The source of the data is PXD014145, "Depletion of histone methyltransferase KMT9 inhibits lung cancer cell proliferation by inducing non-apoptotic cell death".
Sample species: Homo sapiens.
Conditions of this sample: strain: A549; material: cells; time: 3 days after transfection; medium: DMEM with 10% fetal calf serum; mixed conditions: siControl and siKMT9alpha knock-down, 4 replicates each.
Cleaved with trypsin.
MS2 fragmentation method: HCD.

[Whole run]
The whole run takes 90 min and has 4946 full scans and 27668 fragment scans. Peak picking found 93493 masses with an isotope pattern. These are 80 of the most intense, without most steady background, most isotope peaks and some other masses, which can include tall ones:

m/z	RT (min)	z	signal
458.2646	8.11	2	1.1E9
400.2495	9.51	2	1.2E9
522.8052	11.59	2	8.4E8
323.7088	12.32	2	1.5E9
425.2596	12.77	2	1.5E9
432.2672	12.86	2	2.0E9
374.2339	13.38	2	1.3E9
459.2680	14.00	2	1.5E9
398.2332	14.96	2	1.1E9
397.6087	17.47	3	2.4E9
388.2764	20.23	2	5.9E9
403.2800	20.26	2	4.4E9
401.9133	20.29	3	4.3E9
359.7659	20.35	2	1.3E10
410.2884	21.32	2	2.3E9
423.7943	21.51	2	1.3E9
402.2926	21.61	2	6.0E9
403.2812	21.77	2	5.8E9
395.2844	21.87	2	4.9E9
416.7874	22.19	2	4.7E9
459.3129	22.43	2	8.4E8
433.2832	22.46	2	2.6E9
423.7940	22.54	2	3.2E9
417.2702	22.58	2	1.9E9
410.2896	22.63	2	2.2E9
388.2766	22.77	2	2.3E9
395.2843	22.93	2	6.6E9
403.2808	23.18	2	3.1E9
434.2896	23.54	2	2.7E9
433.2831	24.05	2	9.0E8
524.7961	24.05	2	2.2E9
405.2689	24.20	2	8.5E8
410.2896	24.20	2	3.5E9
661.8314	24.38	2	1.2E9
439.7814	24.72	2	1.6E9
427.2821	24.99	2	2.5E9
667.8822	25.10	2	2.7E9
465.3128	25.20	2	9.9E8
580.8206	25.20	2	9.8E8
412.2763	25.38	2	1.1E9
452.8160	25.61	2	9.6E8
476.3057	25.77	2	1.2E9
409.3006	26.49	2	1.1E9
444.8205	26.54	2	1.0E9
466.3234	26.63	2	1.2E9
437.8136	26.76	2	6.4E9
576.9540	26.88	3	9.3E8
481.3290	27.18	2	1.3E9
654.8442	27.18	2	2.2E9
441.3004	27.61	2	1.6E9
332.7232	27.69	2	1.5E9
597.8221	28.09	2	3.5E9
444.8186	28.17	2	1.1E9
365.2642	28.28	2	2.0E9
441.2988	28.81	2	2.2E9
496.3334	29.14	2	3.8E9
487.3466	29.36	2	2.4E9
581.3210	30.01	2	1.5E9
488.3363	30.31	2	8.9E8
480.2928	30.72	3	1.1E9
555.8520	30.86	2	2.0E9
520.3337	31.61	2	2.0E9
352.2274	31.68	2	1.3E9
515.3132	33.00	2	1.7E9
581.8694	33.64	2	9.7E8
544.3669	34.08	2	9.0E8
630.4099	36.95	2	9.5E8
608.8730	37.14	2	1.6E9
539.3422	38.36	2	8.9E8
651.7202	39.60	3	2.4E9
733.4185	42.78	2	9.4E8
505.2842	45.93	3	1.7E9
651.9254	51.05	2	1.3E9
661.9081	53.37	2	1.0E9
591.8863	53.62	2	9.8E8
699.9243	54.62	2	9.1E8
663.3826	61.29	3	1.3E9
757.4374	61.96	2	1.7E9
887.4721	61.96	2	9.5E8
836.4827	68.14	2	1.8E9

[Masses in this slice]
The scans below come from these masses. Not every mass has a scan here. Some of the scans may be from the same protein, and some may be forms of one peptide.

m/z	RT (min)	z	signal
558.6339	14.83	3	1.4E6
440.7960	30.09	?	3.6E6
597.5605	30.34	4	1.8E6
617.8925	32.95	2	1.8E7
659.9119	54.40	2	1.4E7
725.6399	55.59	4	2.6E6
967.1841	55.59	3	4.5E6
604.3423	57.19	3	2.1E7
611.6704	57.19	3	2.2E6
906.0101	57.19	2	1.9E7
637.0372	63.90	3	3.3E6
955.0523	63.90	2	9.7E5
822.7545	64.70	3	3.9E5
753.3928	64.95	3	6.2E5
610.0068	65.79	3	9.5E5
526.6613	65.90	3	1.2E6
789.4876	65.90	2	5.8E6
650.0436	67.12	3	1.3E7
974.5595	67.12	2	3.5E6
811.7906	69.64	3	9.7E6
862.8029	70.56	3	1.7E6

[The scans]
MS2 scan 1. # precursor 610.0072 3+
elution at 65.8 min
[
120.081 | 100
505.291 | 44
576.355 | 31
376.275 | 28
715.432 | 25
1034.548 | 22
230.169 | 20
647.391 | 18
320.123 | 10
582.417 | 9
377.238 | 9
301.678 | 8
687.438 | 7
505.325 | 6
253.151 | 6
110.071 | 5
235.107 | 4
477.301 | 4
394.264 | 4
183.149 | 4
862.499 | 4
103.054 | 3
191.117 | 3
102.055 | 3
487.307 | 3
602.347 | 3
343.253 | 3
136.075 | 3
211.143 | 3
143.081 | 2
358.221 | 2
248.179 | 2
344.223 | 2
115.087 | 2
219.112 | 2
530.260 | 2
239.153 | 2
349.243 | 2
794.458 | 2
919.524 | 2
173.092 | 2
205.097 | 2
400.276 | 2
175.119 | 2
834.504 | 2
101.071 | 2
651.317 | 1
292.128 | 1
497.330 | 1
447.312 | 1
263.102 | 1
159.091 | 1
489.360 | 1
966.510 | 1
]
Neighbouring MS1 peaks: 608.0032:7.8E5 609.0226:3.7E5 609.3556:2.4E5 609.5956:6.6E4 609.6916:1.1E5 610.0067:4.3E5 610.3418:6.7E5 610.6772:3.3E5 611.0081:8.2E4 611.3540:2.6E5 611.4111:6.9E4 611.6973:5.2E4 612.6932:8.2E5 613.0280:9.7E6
ID: (tmt)-FQPLFGDFAAEK(tmt)
P(correct): 99%
Other possibilities: none found
From: Ribosome biogenesis regulatory protein homolog (RRS1, Q15050)
Peak identities: Q immonium (101.071); E immonium (102.055); int. AA-CO (115.087); F immonium (120.081); int. AA (143.081); int. PL-CO (183.149); int. FA-CO (191.117); int. FG (205.097); int. PL (211.143); int. FA (219.112); intact tag (230.169); int. DF-CO (235.107); int. DF (263.102); int. FGD (320.123); a1 (349.243); y1 (376.275); b1 (377.238); a2 (477.301); y2-H2O (487.307); b2 (505.291); int. PLFGD (530.260); y3 (576.355); b3 (602.347); y4 (647.391); a4 (687.438); b4 (715.432); y5 (794.458); a5 (834.504); b5 (862.499); b6 (919.524); y7 (966.510); b7 (1034.548)

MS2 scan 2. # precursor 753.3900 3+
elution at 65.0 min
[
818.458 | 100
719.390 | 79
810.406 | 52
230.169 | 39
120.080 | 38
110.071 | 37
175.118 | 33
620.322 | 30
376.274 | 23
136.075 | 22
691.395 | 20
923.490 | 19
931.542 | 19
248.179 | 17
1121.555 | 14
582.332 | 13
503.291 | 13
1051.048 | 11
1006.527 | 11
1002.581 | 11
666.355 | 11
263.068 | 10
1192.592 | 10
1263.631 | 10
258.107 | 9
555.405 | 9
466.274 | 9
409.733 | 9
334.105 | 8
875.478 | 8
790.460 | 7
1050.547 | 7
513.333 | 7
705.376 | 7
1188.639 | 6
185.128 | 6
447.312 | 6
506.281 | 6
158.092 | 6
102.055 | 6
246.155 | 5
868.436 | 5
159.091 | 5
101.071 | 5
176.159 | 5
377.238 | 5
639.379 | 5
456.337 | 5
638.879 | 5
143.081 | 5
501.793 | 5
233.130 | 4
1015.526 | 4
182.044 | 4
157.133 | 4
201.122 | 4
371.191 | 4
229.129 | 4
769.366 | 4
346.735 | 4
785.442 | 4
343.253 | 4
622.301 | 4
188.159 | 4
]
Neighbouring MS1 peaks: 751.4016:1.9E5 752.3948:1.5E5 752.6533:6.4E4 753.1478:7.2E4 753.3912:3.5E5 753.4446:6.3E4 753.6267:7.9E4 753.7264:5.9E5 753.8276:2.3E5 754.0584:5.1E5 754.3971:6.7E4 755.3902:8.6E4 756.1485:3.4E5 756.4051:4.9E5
ID: (tmt)-FEGGVVIAADM(ox)LGSYGSLAR
P(correct): 90%
Other possibilities: none found
From: Proteasome subunit beta type-4 (PSMB4, P28070)
Peak identities: E immonium (102.055); F immonium (120.080); Y immonium (136.075); int. AA (143.081); int. IA-CO (157.133); y1-NH3 (158.092); y1 (175.118); int. IA (185.128); int. SL (201.122); y2-NH3 (229.129); intact tag (230.169); y2 (246.155); int. AAD (258.107); int. DM(ox) (263.068); int. ADM(ox) (334.105); int. IAAD (371.191); b1 (377.238); y5 (503.291); b2 (506.281); b4 (620.322); y6 (666.355); a5 (691.395); b5 (719.390); a6 (790.460); y8 (810.406); b6 (818.458); y18-NH3++ (868.436); y9 (923.490); b7 (931.542); b8 (1002.581); y10-CH4SO (1006.527); y11-CH4SO (1121.555); b10 (1188.639); y12-CH4SO (1192.592); y13-CH4SO (1263.631)

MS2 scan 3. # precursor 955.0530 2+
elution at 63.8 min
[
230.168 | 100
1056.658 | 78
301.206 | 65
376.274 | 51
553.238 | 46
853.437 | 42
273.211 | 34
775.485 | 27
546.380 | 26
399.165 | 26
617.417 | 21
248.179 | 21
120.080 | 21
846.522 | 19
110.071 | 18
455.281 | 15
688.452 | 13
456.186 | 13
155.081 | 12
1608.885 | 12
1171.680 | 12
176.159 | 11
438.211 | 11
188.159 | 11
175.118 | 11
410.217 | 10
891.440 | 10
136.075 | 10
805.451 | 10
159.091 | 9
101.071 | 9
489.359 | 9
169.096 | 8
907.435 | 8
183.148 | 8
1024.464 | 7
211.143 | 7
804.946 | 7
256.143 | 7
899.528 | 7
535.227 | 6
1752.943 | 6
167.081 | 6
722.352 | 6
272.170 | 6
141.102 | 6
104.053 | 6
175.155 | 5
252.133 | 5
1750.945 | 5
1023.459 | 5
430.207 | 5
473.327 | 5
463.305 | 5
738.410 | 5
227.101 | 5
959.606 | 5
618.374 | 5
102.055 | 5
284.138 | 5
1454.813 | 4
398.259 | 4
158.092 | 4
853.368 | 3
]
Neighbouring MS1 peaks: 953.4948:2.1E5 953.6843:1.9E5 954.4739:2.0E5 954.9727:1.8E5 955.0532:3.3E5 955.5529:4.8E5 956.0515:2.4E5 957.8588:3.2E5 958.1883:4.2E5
ID: (tmt)-APGPWDPLASAAGLK(tmt)
P(correct): 99%
Other possibilities: none found
From: DnaJ homolog subfamily B member 6 (DNAJB6, O75190)
Peak identities: int. PG (155.081); W immonium (159.091); int. PL-CO (183.148); int. PL (211.143); intact tag (230.168); int. PGP (252.133); int. PW-CO (256.143); a1 (273.211); int. PW (284.138); b1 (301.206); y1 (376.274); b2 (398.259); int. PWD (399.165); int. PGPW (438.211); b3 (455.281); int. GPWD (456.186); y2 (489.359); y3 (546.380); int. PGPWD (553.238); y4 (617.417); y5 (688.452); b5 (738.410); y6 (775.485); y14++ (804.946); y14++ 13C (805.451); y7 (846.522); b6 (853.437); y8 (959.606); y9 (1056.658); y10 (1171.680); y12 (1454.813); y14 (1608.885)

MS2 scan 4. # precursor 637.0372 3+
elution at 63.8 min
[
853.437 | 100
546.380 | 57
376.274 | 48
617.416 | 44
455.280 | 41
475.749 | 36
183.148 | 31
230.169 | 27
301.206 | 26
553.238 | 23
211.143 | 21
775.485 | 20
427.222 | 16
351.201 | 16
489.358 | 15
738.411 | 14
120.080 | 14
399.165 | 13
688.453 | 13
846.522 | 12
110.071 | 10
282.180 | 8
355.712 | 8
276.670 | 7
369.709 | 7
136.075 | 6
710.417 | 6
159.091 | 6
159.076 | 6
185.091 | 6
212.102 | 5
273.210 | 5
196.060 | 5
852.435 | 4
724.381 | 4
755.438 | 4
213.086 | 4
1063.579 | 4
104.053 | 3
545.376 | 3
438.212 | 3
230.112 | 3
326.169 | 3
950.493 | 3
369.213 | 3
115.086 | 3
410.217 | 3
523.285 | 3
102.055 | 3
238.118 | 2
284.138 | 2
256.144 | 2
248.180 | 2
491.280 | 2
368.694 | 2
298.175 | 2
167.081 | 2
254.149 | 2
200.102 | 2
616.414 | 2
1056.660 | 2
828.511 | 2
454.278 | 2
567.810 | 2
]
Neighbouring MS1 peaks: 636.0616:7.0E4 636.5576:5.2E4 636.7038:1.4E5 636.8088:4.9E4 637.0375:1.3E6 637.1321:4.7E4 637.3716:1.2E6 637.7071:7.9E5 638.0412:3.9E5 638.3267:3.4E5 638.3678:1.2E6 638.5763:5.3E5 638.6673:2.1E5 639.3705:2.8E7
Same neutral mass as scan 3, in a different charge state and at about the same time. The peaks in common include that scan's y1, y2, y3, y4, y5, y6, y7 and y9.
ID: (tmt)-APGPWDPLASAAGLK(tmt)
P(correct): 99%
Other possibilities: none found
From: DnaJ homolog subfamily B member 6 (DNAJB6, O75190)
Peak identities: int. AS (159.076); W immonium (159.091); int. PL-CO (183.148); int. DP-CO (185.091); int. AAG (200.102); int. PL (211.143); int. ASA-H2O (212.102); int. DP (213.086); int. ASA (230.112); intact tag (230.169); int. PW-CO (256.144); a1 (273.210); int. PLA (282.180); int. PW (284.138); b1 (301.206); int. DPL (326.169); int. PLAS (369.213); y1 (376.274); int. PWD (399.165); int. PGPW (438.212); b3 (455.280); y2 (489.358); y3 (546.380); int. PGPWD (553.238); y4 (617.416); y5 (688.453); a5 (710.417); b5 (738.411); y6 (775.485); y7-H2O (828.511); y7 (846.522); b6 (853.437); b7 (950.493); y9 (1056.660); b8 (1063.579)

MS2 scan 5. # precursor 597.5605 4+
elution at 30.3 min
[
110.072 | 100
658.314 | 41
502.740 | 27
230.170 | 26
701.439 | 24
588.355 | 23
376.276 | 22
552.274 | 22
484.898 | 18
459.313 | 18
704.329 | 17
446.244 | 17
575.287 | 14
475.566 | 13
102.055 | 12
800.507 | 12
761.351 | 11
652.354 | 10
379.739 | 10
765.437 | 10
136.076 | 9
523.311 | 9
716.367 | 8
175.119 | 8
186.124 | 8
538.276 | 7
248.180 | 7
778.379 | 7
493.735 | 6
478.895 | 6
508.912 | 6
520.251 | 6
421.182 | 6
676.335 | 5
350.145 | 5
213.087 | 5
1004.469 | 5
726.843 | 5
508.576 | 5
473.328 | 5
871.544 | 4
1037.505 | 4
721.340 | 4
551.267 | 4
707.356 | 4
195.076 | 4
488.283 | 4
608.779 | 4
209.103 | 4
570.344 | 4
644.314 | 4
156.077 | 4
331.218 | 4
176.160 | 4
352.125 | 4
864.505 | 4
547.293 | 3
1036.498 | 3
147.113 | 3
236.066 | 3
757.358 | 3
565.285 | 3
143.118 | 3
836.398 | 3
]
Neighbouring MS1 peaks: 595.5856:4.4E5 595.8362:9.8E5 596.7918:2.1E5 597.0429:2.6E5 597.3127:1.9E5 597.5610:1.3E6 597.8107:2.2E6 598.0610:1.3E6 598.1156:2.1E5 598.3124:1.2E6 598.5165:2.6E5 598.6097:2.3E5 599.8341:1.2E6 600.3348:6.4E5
ID: TDEEGK(tmt)DVPDHAVLEM(ox)K(tmt)
P(correct): 99%
Other possibilities: none found
From: Heterogeneous nuclear ribonucleoprotein U-like protein 1 (HNRNPUL1, Q9BUJ2)
Peak identities: E immonium (102.055); H immonium (110.072); int. HA (209.103); int. PD (213.087); intact tag (230.170); int. PDH (350.145); y1 (376.276); int. PDHA (421.182); y2-CH4SO (459.313); b11+++ (484.898); b7-H2O++ (493.735); b7++ (502.740); b12+++ (508.576); b12+++ 13C (508.912); int. PDHAV (520.251); y2 (523.311); b8++ (552.274); y3-CH4SO (588.355); y3 (652.354); b10++ (658.314); y4-CH4SO (701.439); b11++ (726.843); y4 (765.437); y5-CH4SO (800.507); y5 (864.505); y6-CH4SO (871.544); b7 (1004.469)

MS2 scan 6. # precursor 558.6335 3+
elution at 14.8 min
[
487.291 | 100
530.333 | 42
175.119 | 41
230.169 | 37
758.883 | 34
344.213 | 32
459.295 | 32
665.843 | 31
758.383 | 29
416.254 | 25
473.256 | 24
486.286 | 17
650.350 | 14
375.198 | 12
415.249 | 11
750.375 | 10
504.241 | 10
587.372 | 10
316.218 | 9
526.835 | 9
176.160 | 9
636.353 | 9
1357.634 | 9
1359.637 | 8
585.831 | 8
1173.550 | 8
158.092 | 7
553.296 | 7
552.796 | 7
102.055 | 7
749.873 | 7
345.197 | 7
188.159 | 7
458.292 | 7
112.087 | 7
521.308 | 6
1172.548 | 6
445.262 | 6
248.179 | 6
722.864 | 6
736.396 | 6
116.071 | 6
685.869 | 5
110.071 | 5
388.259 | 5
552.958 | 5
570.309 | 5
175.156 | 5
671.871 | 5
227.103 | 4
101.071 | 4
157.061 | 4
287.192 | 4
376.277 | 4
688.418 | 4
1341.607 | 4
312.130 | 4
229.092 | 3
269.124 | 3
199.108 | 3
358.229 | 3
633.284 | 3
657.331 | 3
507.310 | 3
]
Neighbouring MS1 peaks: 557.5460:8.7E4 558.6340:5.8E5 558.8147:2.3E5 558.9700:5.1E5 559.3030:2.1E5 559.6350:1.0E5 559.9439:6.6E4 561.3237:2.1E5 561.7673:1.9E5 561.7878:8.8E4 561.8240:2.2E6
ID: (tmt)-NPENK(tmt)EEAER
P(correct): 99%
Other possibilities: none found
From: DnaJ homolog subfamily B member 6 (DNAJB6, O75190) (or a close relative)
Peak identities: E immonium (102.055); R-NH3 immonium (112.087); y1-NH3 (158.092); y1 (175.119); intact tag (230.169); a1 (316.218); b1 (344.213); y3 (375.198); y4 (504.241); b5++ (521.308); y7++ (552.796); parent-NH3+++ (552.958); parent-NH3+++ 13C (553.296); b3 (570.309); b6++ (585.831); y5 (633.284); b7++ (650.350); y9-NH3++ (657.331); y9++ (665.843); b8++ (685.869)

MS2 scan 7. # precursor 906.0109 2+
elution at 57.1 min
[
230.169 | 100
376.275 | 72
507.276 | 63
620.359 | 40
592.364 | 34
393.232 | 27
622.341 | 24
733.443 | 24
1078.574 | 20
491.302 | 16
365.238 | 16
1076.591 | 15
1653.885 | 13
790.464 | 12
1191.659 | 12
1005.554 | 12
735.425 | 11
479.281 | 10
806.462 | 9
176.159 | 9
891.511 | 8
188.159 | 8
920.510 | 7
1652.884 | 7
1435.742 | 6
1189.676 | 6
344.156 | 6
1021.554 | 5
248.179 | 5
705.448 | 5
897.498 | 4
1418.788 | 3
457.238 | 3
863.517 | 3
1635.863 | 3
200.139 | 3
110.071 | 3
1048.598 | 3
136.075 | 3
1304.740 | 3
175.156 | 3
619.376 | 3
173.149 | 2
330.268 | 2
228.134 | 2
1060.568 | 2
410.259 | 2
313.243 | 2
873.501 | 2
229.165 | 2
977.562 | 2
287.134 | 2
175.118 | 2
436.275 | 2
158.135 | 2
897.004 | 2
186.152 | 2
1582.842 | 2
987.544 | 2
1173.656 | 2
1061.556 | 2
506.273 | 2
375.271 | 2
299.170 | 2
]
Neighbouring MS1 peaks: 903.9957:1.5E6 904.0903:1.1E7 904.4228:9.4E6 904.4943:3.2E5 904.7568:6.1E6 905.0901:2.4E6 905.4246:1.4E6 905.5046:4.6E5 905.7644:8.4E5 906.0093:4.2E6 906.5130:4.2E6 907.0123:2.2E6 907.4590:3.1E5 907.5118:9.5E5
ID: (tmt)-YNILGTNAIMDK(tmt)
P(correct): 99%
Other possibilities: none found
From: Heterogeneous nuclear ribonucleoprotein U-like protein 1 (HNRNPUL1, Q9BUJ2)
Peak identities: Y immonium (136.075); int. NI-CO (200.139); int. NI (228.134); intact tag (230.169); int. TNA (287.134); int. NAI (299.170); int. GTNA (344.156); a1 (365.238); y1 (376.275); b1 (393.232); a2 (479.281); y2 (491.302); b2 (507.276); a3 (592.364); b3 (620.359); y3 (622.341); a4 (705.448); b4 (733.443); y4 (735.425); b5 (790.464); y5 (806.462); a6 (863.517); b6-H2O (873.501); b6 (891.511); parent-H2O++ (897.004); parent-NH3++ (897.498); y6 (920.510); a7 (977.562); b7-H2O (987.544); b7 (1005.554); y7 (1021.554); a8 (1048.598); y8-H2O (1060.568); y8-NH3 (1061.556); b8 (1076.591); y8 (1078.574); y9-H2O (1173.656); b9 (1189.676); y9 (1191.659); y10 (1304.740); y11 (1418.788); b11 (1435.742)

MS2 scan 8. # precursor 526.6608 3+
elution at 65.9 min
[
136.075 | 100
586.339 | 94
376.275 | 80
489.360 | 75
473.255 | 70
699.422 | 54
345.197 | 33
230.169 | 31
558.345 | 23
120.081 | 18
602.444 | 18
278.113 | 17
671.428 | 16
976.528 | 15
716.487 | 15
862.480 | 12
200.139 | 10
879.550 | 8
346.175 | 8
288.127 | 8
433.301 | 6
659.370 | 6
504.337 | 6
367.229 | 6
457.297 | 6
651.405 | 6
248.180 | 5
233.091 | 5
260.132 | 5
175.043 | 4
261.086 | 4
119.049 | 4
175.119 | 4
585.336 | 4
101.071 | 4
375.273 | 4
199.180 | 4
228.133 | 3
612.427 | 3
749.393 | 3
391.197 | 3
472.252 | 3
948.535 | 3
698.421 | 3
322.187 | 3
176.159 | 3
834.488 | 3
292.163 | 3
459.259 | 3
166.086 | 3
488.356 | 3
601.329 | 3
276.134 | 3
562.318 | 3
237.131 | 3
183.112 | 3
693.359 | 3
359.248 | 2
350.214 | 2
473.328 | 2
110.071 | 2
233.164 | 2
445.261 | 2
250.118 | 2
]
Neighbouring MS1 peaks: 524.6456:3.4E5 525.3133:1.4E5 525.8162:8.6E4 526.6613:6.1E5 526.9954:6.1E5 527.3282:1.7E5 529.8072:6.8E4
ID: (tmt)-DQLIYNLLK(tmt)
P(correct): 99%
Other possibilities: none found
From: L-lactate dehydrogenase A chain (LDHA, P00338)
Peak identities: Q immonium (101.071); Y immonium (136.075); int. NL-CO (200.139); int. NL (228.133); intact tag (230.169); int. YN-CO (250.118); int. YN (278.113); b1 (345.197); y1-NH3 (359.248); y1 (376.275); int. IYN (391.197); a2 (445.261); b2 (473.255); y2 (489.360); a3 (558.345); b3 (586.339); y3 (602.444); a4 (671.428); b4 (699.422); y4 (716.487); a5 (834.488); b5 (862.480); y5 (879.550); a6 (948.535); b6 (976.528)

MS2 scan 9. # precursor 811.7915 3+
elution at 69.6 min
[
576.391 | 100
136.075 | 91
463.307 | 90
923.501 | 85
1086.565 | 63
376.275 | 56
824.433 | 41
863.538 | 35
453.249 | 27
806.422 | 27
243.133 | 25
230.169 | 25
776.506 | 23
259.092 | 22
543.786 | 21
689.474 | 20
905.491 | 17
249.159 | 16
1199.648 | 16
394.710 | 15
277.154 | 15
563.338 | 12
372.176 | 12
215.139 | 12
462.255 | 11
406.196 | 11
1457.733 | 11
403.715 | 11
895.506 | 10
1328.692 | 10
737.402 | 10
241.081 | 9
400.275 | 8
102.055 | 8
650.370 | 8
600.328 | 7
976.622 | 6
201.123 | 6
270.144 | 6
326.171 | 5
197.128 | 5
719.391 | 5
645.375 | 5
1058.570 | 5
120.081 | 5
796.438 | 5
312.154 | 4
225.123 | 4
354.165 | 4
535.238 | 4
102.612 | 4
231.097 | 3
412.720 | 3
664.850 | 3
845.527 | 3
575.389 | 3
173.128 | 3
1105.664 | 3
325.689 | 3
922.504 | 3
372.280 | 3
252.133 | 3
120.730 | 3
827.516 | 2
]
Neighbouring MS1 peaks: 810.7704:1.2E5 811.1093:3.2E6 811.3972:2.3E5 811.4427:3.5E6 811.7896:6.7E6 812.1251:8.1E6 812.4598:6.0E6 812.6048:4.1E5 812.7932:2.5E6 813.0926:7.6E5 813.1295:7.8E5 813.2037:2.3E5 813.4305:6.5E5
ID: (tmt)-GIYSSSVYLEEISSIISK(tmt)
P(correct): 99%
Other possibilities: none found
From: Transcription elongation factor, mitochondrial (TEFM, Q96QE5)
Peak identities: E immonium (102.055); Y immonium (136.075); int. IS-CO (173.128); int. IS (201.123); int. LE-CO (215.139); int. LE-H2O (225.123); intact tag (230.169); int. EE-CO (231.097); int. EE-H2O (241.081); int. LE (243.133); int. IY-CO (249.159); int. EE (259.092); int. IY (277.154); int. LEE-H2O (354.165); int. LEE (372.176); a2 (372.280); y1 (376.275); b2 (400.275); int. YLE (406.196); y2 (463.307); int. YLEE (535.238); b3 (563.338); y3 (576.391); b4 (650.370); y4 (689.474); b5-H2O (719.391); b5 (737.402); y5 (776.506); a6 (796.438); b6-H2O (806.422); b6 (824.433); y6-H2O (845.527); y6 (863.538); a7 (895.506); b7-H2O (905.491); b7 (923.501); y7 (976.622); a8 (1058.570); b8 (1086.565); y8 (1105.664); b9 (1199.648); b10 (1328.692); b11 (1457.733)

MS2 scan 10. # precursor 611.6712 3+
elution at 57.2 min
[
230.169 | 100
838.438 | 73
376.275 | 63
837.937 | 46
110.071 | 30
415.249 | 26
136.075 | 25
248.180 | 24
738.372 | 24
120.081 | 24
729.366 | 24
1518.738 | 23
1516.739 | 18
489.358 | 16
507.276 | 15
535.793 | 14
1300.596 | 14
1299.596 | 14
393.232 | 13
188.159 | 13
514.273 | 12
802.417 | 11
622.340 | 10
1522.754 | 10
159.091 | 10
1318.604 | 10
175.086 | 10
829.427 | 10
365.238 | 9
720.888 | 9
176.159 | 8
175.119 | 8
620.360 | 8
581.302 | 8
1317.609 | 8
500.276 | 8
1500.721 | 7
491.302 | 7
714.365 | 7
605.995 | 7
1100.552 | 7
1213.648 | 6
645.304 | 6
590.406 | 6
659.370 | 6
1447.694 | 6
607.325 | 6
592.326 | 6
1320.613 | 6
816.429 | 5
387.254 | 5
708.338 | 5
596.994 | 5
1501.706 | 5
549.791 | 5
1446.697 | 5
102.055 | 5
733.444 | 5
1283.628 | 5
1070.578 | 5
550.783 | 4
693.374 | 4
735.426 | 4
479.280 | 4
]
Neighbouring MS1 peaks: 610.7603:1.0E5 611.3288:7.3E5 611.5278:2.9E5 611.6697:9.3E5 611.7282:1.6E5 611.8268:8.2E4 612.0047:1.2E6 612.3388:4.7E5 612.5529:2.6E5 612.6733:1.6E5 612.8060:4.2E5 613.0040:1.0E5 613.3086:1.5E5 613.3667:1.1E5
ID: not identified

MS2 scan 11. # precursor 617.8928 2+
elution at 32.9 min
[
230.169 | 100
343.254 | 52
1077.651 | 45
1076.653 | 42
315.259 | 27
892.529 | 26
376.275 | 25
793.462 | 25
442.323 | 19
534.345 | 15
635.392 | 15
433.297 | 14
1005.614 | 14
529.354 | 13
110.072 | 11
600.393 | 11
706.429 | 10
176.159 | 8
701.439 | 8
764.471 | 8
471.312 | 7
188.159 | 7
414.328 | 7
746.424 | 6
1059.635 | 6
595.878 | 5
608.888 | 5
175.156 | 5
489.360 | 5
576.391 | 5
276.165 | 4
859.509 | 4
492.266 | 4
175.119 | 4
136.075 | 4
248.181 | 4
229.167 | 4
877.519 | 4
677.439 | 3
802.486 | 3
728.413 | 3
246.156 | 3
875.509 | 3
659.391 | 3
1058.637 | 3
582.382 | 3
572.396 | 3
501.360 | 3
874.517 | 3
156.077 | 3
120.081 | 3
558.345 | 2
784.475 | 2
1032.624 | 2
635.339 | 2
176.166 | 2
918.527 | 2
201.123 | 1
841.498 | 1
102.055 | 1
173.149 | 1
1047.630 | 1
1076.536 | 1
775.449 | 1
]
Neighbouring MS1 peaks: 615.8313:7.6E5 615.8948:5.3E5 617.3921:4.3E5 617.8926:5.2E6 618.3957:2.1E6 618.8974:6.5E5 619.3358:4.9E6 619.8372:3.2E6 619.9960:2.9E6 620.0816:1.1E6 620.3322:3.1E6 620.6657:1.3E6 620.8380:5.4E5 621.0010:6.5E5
ID: (tmt)-LVSATTGK(tmt)
P(correct): 99%
Other possibilities: none found
From: Angio-associated migratory cell protein (AAMP, Q13685)
Peak identities: intact tag (230.169); a1 (315.259); b1 (343.254); y1 (376.275); a2 (414.328); y2 (433.297); b2 (442.323); a3 (501.360); b3 (529.354); y3 (534.345); a4 (572.396); b4-H2O (582.382); b4 (600.393); parent-H2O++ (608.888); y4 (635.392); b5 (701.439); y5 (706.429); y6-H2O (775.449); b6-H2O (784.475); y6 (793.462); b6 (802.486); b7-H2O (841.498); b7 (859.509); y7-H2O (874.517); y7-NH3 (875.509); y7 (892.529)

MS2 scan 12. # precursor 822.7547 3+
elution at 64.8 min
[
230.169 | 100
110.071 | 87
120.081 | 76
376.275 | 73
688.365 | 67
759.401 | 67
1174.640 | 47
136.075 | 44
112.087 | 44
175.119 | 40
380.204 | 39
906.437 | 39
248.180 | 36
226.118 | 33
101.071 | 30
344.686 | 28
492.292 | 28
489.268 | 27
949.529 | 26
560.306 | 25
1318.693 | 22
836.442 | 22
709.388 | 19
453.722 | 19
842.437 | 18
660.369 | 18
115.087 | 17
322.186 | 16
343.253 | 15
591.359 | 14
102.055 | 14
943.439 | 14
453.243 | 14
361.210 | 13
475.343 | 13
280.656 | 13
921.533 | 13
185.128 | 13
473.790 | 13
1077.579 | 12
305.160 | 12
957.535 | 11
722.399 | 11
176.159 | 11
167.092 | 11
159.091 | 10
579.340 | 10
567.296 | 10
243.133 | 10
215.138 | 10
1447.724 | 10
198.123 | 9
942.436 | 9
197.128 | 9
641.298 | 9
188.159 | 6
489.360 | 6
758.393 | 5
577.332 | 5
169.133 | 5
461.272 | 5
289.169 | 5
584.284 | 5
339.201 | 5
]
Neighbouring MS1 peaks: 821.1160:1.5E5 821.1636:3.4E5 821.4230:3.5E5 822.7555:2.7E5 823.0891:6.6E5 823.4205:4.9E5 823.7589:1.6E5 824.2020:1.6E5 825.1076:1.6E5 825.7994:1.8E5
ID: (tmt)-MQAQAM(ox)LEGSPQLNMVGLFR
P(correct): 99%
Other possibilities: none found
From: Mitochondrial adenyl nucleotide antiporter SLC25A24 (SLC25A24, Q6NUK1)
Peak identities: Q immonium (101.071); E immonium (102.055); R-NH3 immonium (112.087); F immonium (120.081); y1 (175.119); intact tag (230.169); y2-NH3 (305.160); y2 (322.186); int. PQL (339.201); b1 (361.210); int. PQLN (453.243); a2 (461.272); b2 (489.268); y4 (492.292); b3 (560.306); int. PQLNM (584.284); y5 (591.359); a4 (660.369); b4 (688.365); y6 (722.399); b5 (759.401); y7 (836.442); b6-CH4SO (842.437); b6 (906.437); y8 (949.529); y9 (1077.579); y10 (1174.640); y12 (1318.693); y13 (1447.724)

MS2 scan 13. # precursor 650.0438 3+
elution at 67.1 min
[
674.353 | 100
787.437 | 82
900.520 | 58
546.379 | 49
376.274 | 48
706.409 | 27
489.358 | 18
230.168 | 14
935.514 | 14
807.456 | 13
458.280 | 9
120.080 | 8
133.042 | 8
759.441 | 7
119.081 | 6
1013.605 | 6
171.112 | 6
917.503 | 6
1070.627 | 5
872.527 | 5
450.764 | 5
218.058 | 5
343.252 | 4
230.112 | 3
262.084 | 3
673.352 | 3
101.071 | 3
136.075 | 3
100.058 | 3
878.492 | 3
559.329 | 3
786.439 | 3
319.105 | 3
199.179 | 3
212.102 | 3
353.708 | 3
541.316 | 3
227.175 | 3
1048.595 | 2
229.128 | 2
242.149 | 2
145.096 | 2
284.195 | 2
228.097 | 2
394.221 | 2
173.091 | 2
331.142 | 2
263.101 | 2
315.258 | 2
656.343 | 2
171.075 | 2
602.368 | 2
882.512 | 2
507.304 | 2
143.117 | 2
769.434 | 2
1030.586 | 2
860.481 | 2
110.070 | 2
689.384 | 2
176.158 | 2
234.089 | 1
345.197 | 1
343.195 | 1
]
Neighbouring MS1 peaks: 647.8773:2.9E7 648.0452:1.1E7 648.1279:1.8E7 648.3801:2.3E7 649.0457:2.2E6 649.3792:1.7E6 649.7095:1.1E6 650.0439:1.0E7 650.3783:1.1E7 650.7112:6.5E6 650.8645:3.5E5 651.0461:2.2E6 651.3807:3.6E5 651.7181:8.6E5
ID: (tmt)-LDTDILLGATC(cam)GLK(tmt)
P(correct): 99%
Other possibilities: none found
From: Glycerol-3-phosphate phosphatase (PGP, A6NDG6)
Peak identities: C(cam) immonium (133.042); int. LG-CO (143.117); int. AT-CO (145.096); int. LG (171.112); int. AT (173.091); int. IL-CO (199.179); int. GAT-H2O (212.102); int. C(cam)G (218.058); int. IL (227.175); int. GAT (230.112); intact tag (230.168); int. TC(cam)-CO (234.089); int. LGA (242.149); int. TC(cam) (262.084); int. LLG (284.195); a1 (315.258); int. TC(cam)G (319.105); int. C(cam)GL (331.142); int. LGAT (343.195); b1 (343.252); y4-NH3++ (345.197); y4++ (353.708); y1 (376.274); b2 (458.280); y2 (489.358); b3-H2O (541.316); y3 (546.379); b3 (559.329); b4-H2O (656.343); b4 (674.353); y4-NH3 (689.384); y4 (706.409); a5 (759.441); b5-H2O (769.434); b5 (787.437); y5 (807.456); y6-H2O (860.481); a6 (872.527); y6 (878.492); b6-H2O (882.512); b6 (900.520); y7-H2O (917.503); y7 (935.514); b7 (1013.605); y8-H2O (1030.586); y8 (1048.595); b8 (1070.627)

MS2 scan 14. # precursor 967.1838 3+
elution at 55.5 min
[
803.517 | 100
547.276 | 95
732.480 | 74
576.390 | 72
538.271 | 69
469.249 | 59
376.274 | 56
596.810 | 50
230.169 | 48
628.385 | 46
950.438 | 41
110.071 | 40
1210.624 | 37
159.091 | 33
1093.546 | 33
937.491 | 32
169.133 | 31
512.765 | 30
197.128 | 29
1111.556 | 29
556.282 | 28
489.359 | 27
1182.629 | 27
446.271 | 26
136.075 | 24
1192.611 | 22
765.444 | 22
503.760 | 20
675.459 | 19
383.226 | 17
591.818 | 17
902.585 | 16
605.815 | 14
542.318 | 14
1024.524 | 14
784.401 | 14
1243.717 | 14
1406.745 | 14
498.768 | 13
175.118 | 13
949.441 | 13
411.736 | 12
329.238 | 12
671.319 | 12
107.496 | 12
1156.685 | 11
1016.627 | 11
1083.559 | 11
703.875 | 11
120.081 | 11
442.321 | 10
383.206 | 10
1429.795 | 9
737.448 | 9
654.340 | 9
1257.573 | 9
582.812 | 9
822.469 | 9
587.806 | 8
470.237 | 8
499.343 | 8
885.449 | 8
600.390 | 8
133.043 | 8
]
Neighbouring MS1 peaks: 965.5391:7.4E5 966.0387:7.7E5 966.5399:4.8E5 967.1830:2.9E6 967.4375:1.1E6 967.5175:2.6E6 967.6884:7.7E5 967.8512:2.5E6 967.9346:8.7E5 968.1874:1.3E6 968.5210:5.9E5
ID: (tmt)-VLGEHGDSSVPVWSGM(ox)NVAGVSLK(tmt)
P(correct): 95%
Other possibilities: none found
From: L-lactate dehydrogenase A chain (LDHA, P00338)
Peak identities: H immonium (110.071); W immonium (159.091); int. VP-CO (169.133); int. VP (197.128); intact tag (230.169); b1 (329.238); y1 (376.274); int. PVW (383.206); b5++ (383.226); b6++ (411.736); b2 (442.321); b7++ (469.249); int. PVWS (470.237); y2 (489.359); b3 (499.343); b8-H2O++ (503.760); b8++ (512.765); b9-H2O++ (547.276); b9++ (556.282); y3 (576.390); b10-H2O++ (596.810); a4 (600.390); b10++ (605.815); b4 (628.385); b11++ (654.340); y4 (675.459); b12++ (703.875); y5 (732.480); a5 (737.448); b5 (765.444); y6 (803.517); b6 (822.469); y7 (902.585); b7 (937.491); y8 (1016.627); b8 (1024.524); a9 (1083.559); b9-H2O (1093.546); b9 (1111.556); y10-CH4SO (1156.685); a10 (1182.629); b10-H2O (1192.611); b10 (1210.624); y11-CH4SO (1243.717); b12 (1406.745); y12-CH4SO (1429.795)

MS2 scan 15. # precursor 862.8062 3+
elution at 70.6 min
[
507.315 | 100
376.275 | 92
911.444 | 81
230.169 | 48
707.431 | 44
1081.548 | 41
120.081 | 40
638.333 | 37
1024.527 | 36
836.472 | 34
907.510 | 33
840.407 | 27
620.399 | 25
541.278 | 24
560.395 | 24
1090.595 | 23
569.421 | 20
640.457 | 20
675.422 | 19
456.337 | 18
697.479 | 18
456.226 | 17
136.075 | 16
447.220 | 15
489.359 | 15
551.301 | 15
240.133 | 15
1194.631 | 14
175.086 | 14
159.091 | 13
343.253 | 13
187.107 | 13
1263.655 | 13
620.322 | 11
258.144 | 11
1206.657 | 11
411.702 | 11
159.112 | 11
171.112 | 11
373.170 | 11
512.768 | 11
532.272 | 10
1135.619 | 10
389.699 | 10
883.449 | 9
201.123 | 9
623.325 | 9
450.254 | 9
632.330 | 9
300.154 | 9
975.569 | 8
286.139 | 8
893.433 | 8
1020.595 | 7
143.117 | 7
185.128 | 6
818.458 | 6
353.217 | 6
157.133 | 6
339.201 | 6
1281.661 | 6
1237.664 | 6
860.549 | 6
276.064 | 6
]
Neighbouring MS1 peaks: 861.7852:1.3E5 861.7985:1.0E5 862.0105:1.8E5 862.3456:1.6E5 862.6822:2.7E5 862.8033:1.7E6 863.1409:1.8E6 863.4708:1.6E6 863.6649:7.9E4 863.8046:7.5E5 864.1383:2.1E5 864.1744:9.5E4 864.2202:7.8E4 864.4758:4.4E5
ID: (tmt)-GYTSW(ox)AIGLSVADLAESIMK(tmt)
P(correct): 90%
Other possibilities: none found
From: L-lactate dehydrogenase A chain (LDHA, P00338)
Peak identities: Y immonium (136.075); int. IG-CO (143.117); int. AI-CO (157.133); W immonium (159.091); int. SV-CO (159.112); int. IG (171.112); int. AI (185.128); int. SV (187.107); int. LS (201.123); intact tag (230.169); int. GLS-H2O (240.133); int. GLS (258.144); int. VAD (286.139); int. ADL (300.154); int. SVAD (373.170); y1 (376.275); b2 (450.254); y2 (507.315); b3 (551.301); b4-H2O (620.322); y3 (620.399); b4 (638.333); y4 (707.431); y5-H2O (818.458); y5 (836.472); b5 (840.407); a6 (883.449); b6-H2O (893.433); y6 (907.510); b6 (911.444); y7 (1020.595); b7 (1024.527); b8 (1081.548); y8 (1135.619); b9 (1194.631); y9 (1206.657); b10-H2O (1263.655); b10 (1281.661)

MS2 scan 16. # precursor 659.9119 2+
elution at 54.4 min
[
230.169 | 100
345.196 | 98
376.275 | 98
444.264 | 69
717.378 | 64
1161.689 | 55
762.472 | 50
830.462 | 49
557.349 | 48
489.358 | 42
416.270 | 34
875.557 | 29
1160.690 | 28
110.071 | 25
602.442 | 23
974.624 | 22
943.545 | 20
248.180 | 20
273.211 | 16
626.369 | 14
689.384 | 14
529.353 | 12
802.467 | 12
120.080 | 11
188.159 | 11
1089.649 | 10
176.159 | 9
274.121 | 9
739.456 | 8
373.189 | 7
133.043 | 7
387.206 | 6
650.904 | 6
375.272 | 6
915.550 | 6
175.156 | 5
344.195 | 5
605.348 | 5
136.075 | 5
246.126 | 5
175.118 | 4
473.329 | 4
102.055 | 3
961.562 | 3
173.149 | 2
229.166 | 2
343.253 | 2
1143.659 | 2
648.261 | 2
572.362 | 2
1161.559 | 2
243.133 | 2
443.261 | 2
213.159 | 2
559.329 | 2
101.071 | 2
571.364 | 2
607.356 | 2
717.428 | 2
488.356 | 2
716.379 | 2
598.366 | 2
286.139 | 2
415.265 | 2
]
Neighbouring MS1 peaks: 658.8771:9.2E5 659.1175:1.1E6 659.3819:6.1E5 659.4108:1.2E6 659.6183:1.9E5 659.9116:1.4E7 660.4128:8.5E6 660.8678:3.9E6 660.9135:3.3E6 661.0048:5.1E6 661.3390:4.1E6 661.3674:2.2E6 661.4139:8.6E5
ID: (tmt)-DVIC(cam)LIK(tmt)
P(correct): 99%
Other possibilities: none found
From: Nuclear pore complex protein Nup160 (NUP160, Q12769)
Peak identities: C(cam) immonium (133.043); int. VI (213.159); intact tag (230.169); int. IC(cam)-CO (246.126); int. IC(cam) (274.121); b1 (345.196); int. VIC(cam) (373.189); y1 (376.275); int. IC(cam)L (387.206); a2 (416.270); b2 (444.264); y2 (489.358); a3 (529.353); b3 (557.349); y3 (602.442); parent-H2O++ (650.904); a4 (689.384); b4 (717.378); y4 (762.472); a5 (802.467); b5 (830.462); y5 (875.557); a6 (915.550); b6 (943.545); y6 (974.624)

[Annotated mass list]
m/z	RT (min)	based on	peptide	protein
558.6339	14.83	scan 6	(tmt)-NPENK(tmt)EEAER	DNAJB6 (or a close relative)
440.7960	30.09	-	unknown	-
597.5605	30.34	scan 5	TDEEGK(tmt)DVPDHAVLEM(ox)K(tmt)	HNRNPUL1
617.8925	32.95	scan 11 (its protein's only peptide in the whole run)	(tmt)-LVSATTGK(tmt)	AAMP (rests on one peptide)
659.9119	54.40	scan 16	(tmt)-DVIC(cam)LIK(tmt)	NUP160
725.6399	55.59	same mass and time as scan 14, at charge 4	(tmt)-VLGEHGDSSVPVWSGM(ox)NVAGVSLK(tmt)	LDHA
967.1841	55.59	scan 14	(tmt)-VLGEHGDSSVPVWSGM(ox)NVAGVSLK(tmt)	LDHA
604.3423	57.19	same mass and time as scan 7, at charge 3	(tmt)-YNILGTNAIMDK(tmt)	HNRNPUL1
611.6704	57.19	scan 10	unknown	-
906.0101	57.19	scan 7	(tmt)-YNILGTNAIMDK(tmt)	HNRNPUL1
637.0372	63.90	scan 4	(tmt)-APGPWDPLASAAGLK(tmt)	DNAJB6
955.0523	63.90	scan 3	(tmt)-APGPWDPLASAAGLK(tmt)	DNAJB6
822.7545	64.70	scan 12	(tmt)-MQAQAM(ox)LEGSPQLNMVGLFR	SLC25A24
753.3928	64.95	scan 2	(tmt)-FEGGVVIAADM(ox)LGSYGSLAR	PSMB4
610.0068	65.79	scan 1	(tmt)-FQPLFGDFAAEK(tmt)	RRS1
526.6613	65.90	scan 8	(tmt)-DQLIYNLLK(tmt)	LDHA
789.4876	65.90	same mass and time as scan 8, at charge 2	(tmt)-DQLIYNLLK(tmt)	LDHA
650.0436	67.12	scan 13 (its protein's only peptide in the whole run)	(tmt)-LDTDILLGATC(cam)GLK(tmt)	PGP (rests on one peptide)
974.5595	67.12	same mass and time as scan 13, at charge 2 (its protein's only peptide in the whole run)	(tmt)-LDTDILLGATC(cam)GLK(tmt)	PGP (rests on one peptide)
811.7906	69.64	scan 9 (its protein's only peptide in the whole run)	(tmt)-GIYSSSVYLEEISSIISK(tmt)	TEFM (rests on one peptide)
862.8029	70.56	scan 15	(tmt)-GYTSW(ox)AIGLSVADLAESIMK(tmt)	LDHA

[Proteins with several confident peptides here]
- Scans 3, 4 and 6: 2 peptides of DnaJ homolog subfamily B member 6 (DNAJB6, O75190). These scans cover residues 35-44 and 288-302 of its 326 residues. 1 of the peptides could also come from a close relative.
- Scans 5 and 7: 2 peptides of Heterogeneous nuclear ribonucleoprotein U-like protein 1 (HNRNPUL1, Q9BUJ2). These scans cover residues 450-461 and 546-562 of its 856 residues.
- Scans 8, 14 and 15: 3 peptides of L-lactate dehydrogenase A chain (LDHA, P00338). These scans cover residues 6-14, 189-212 and 246-265 of its 332 residues.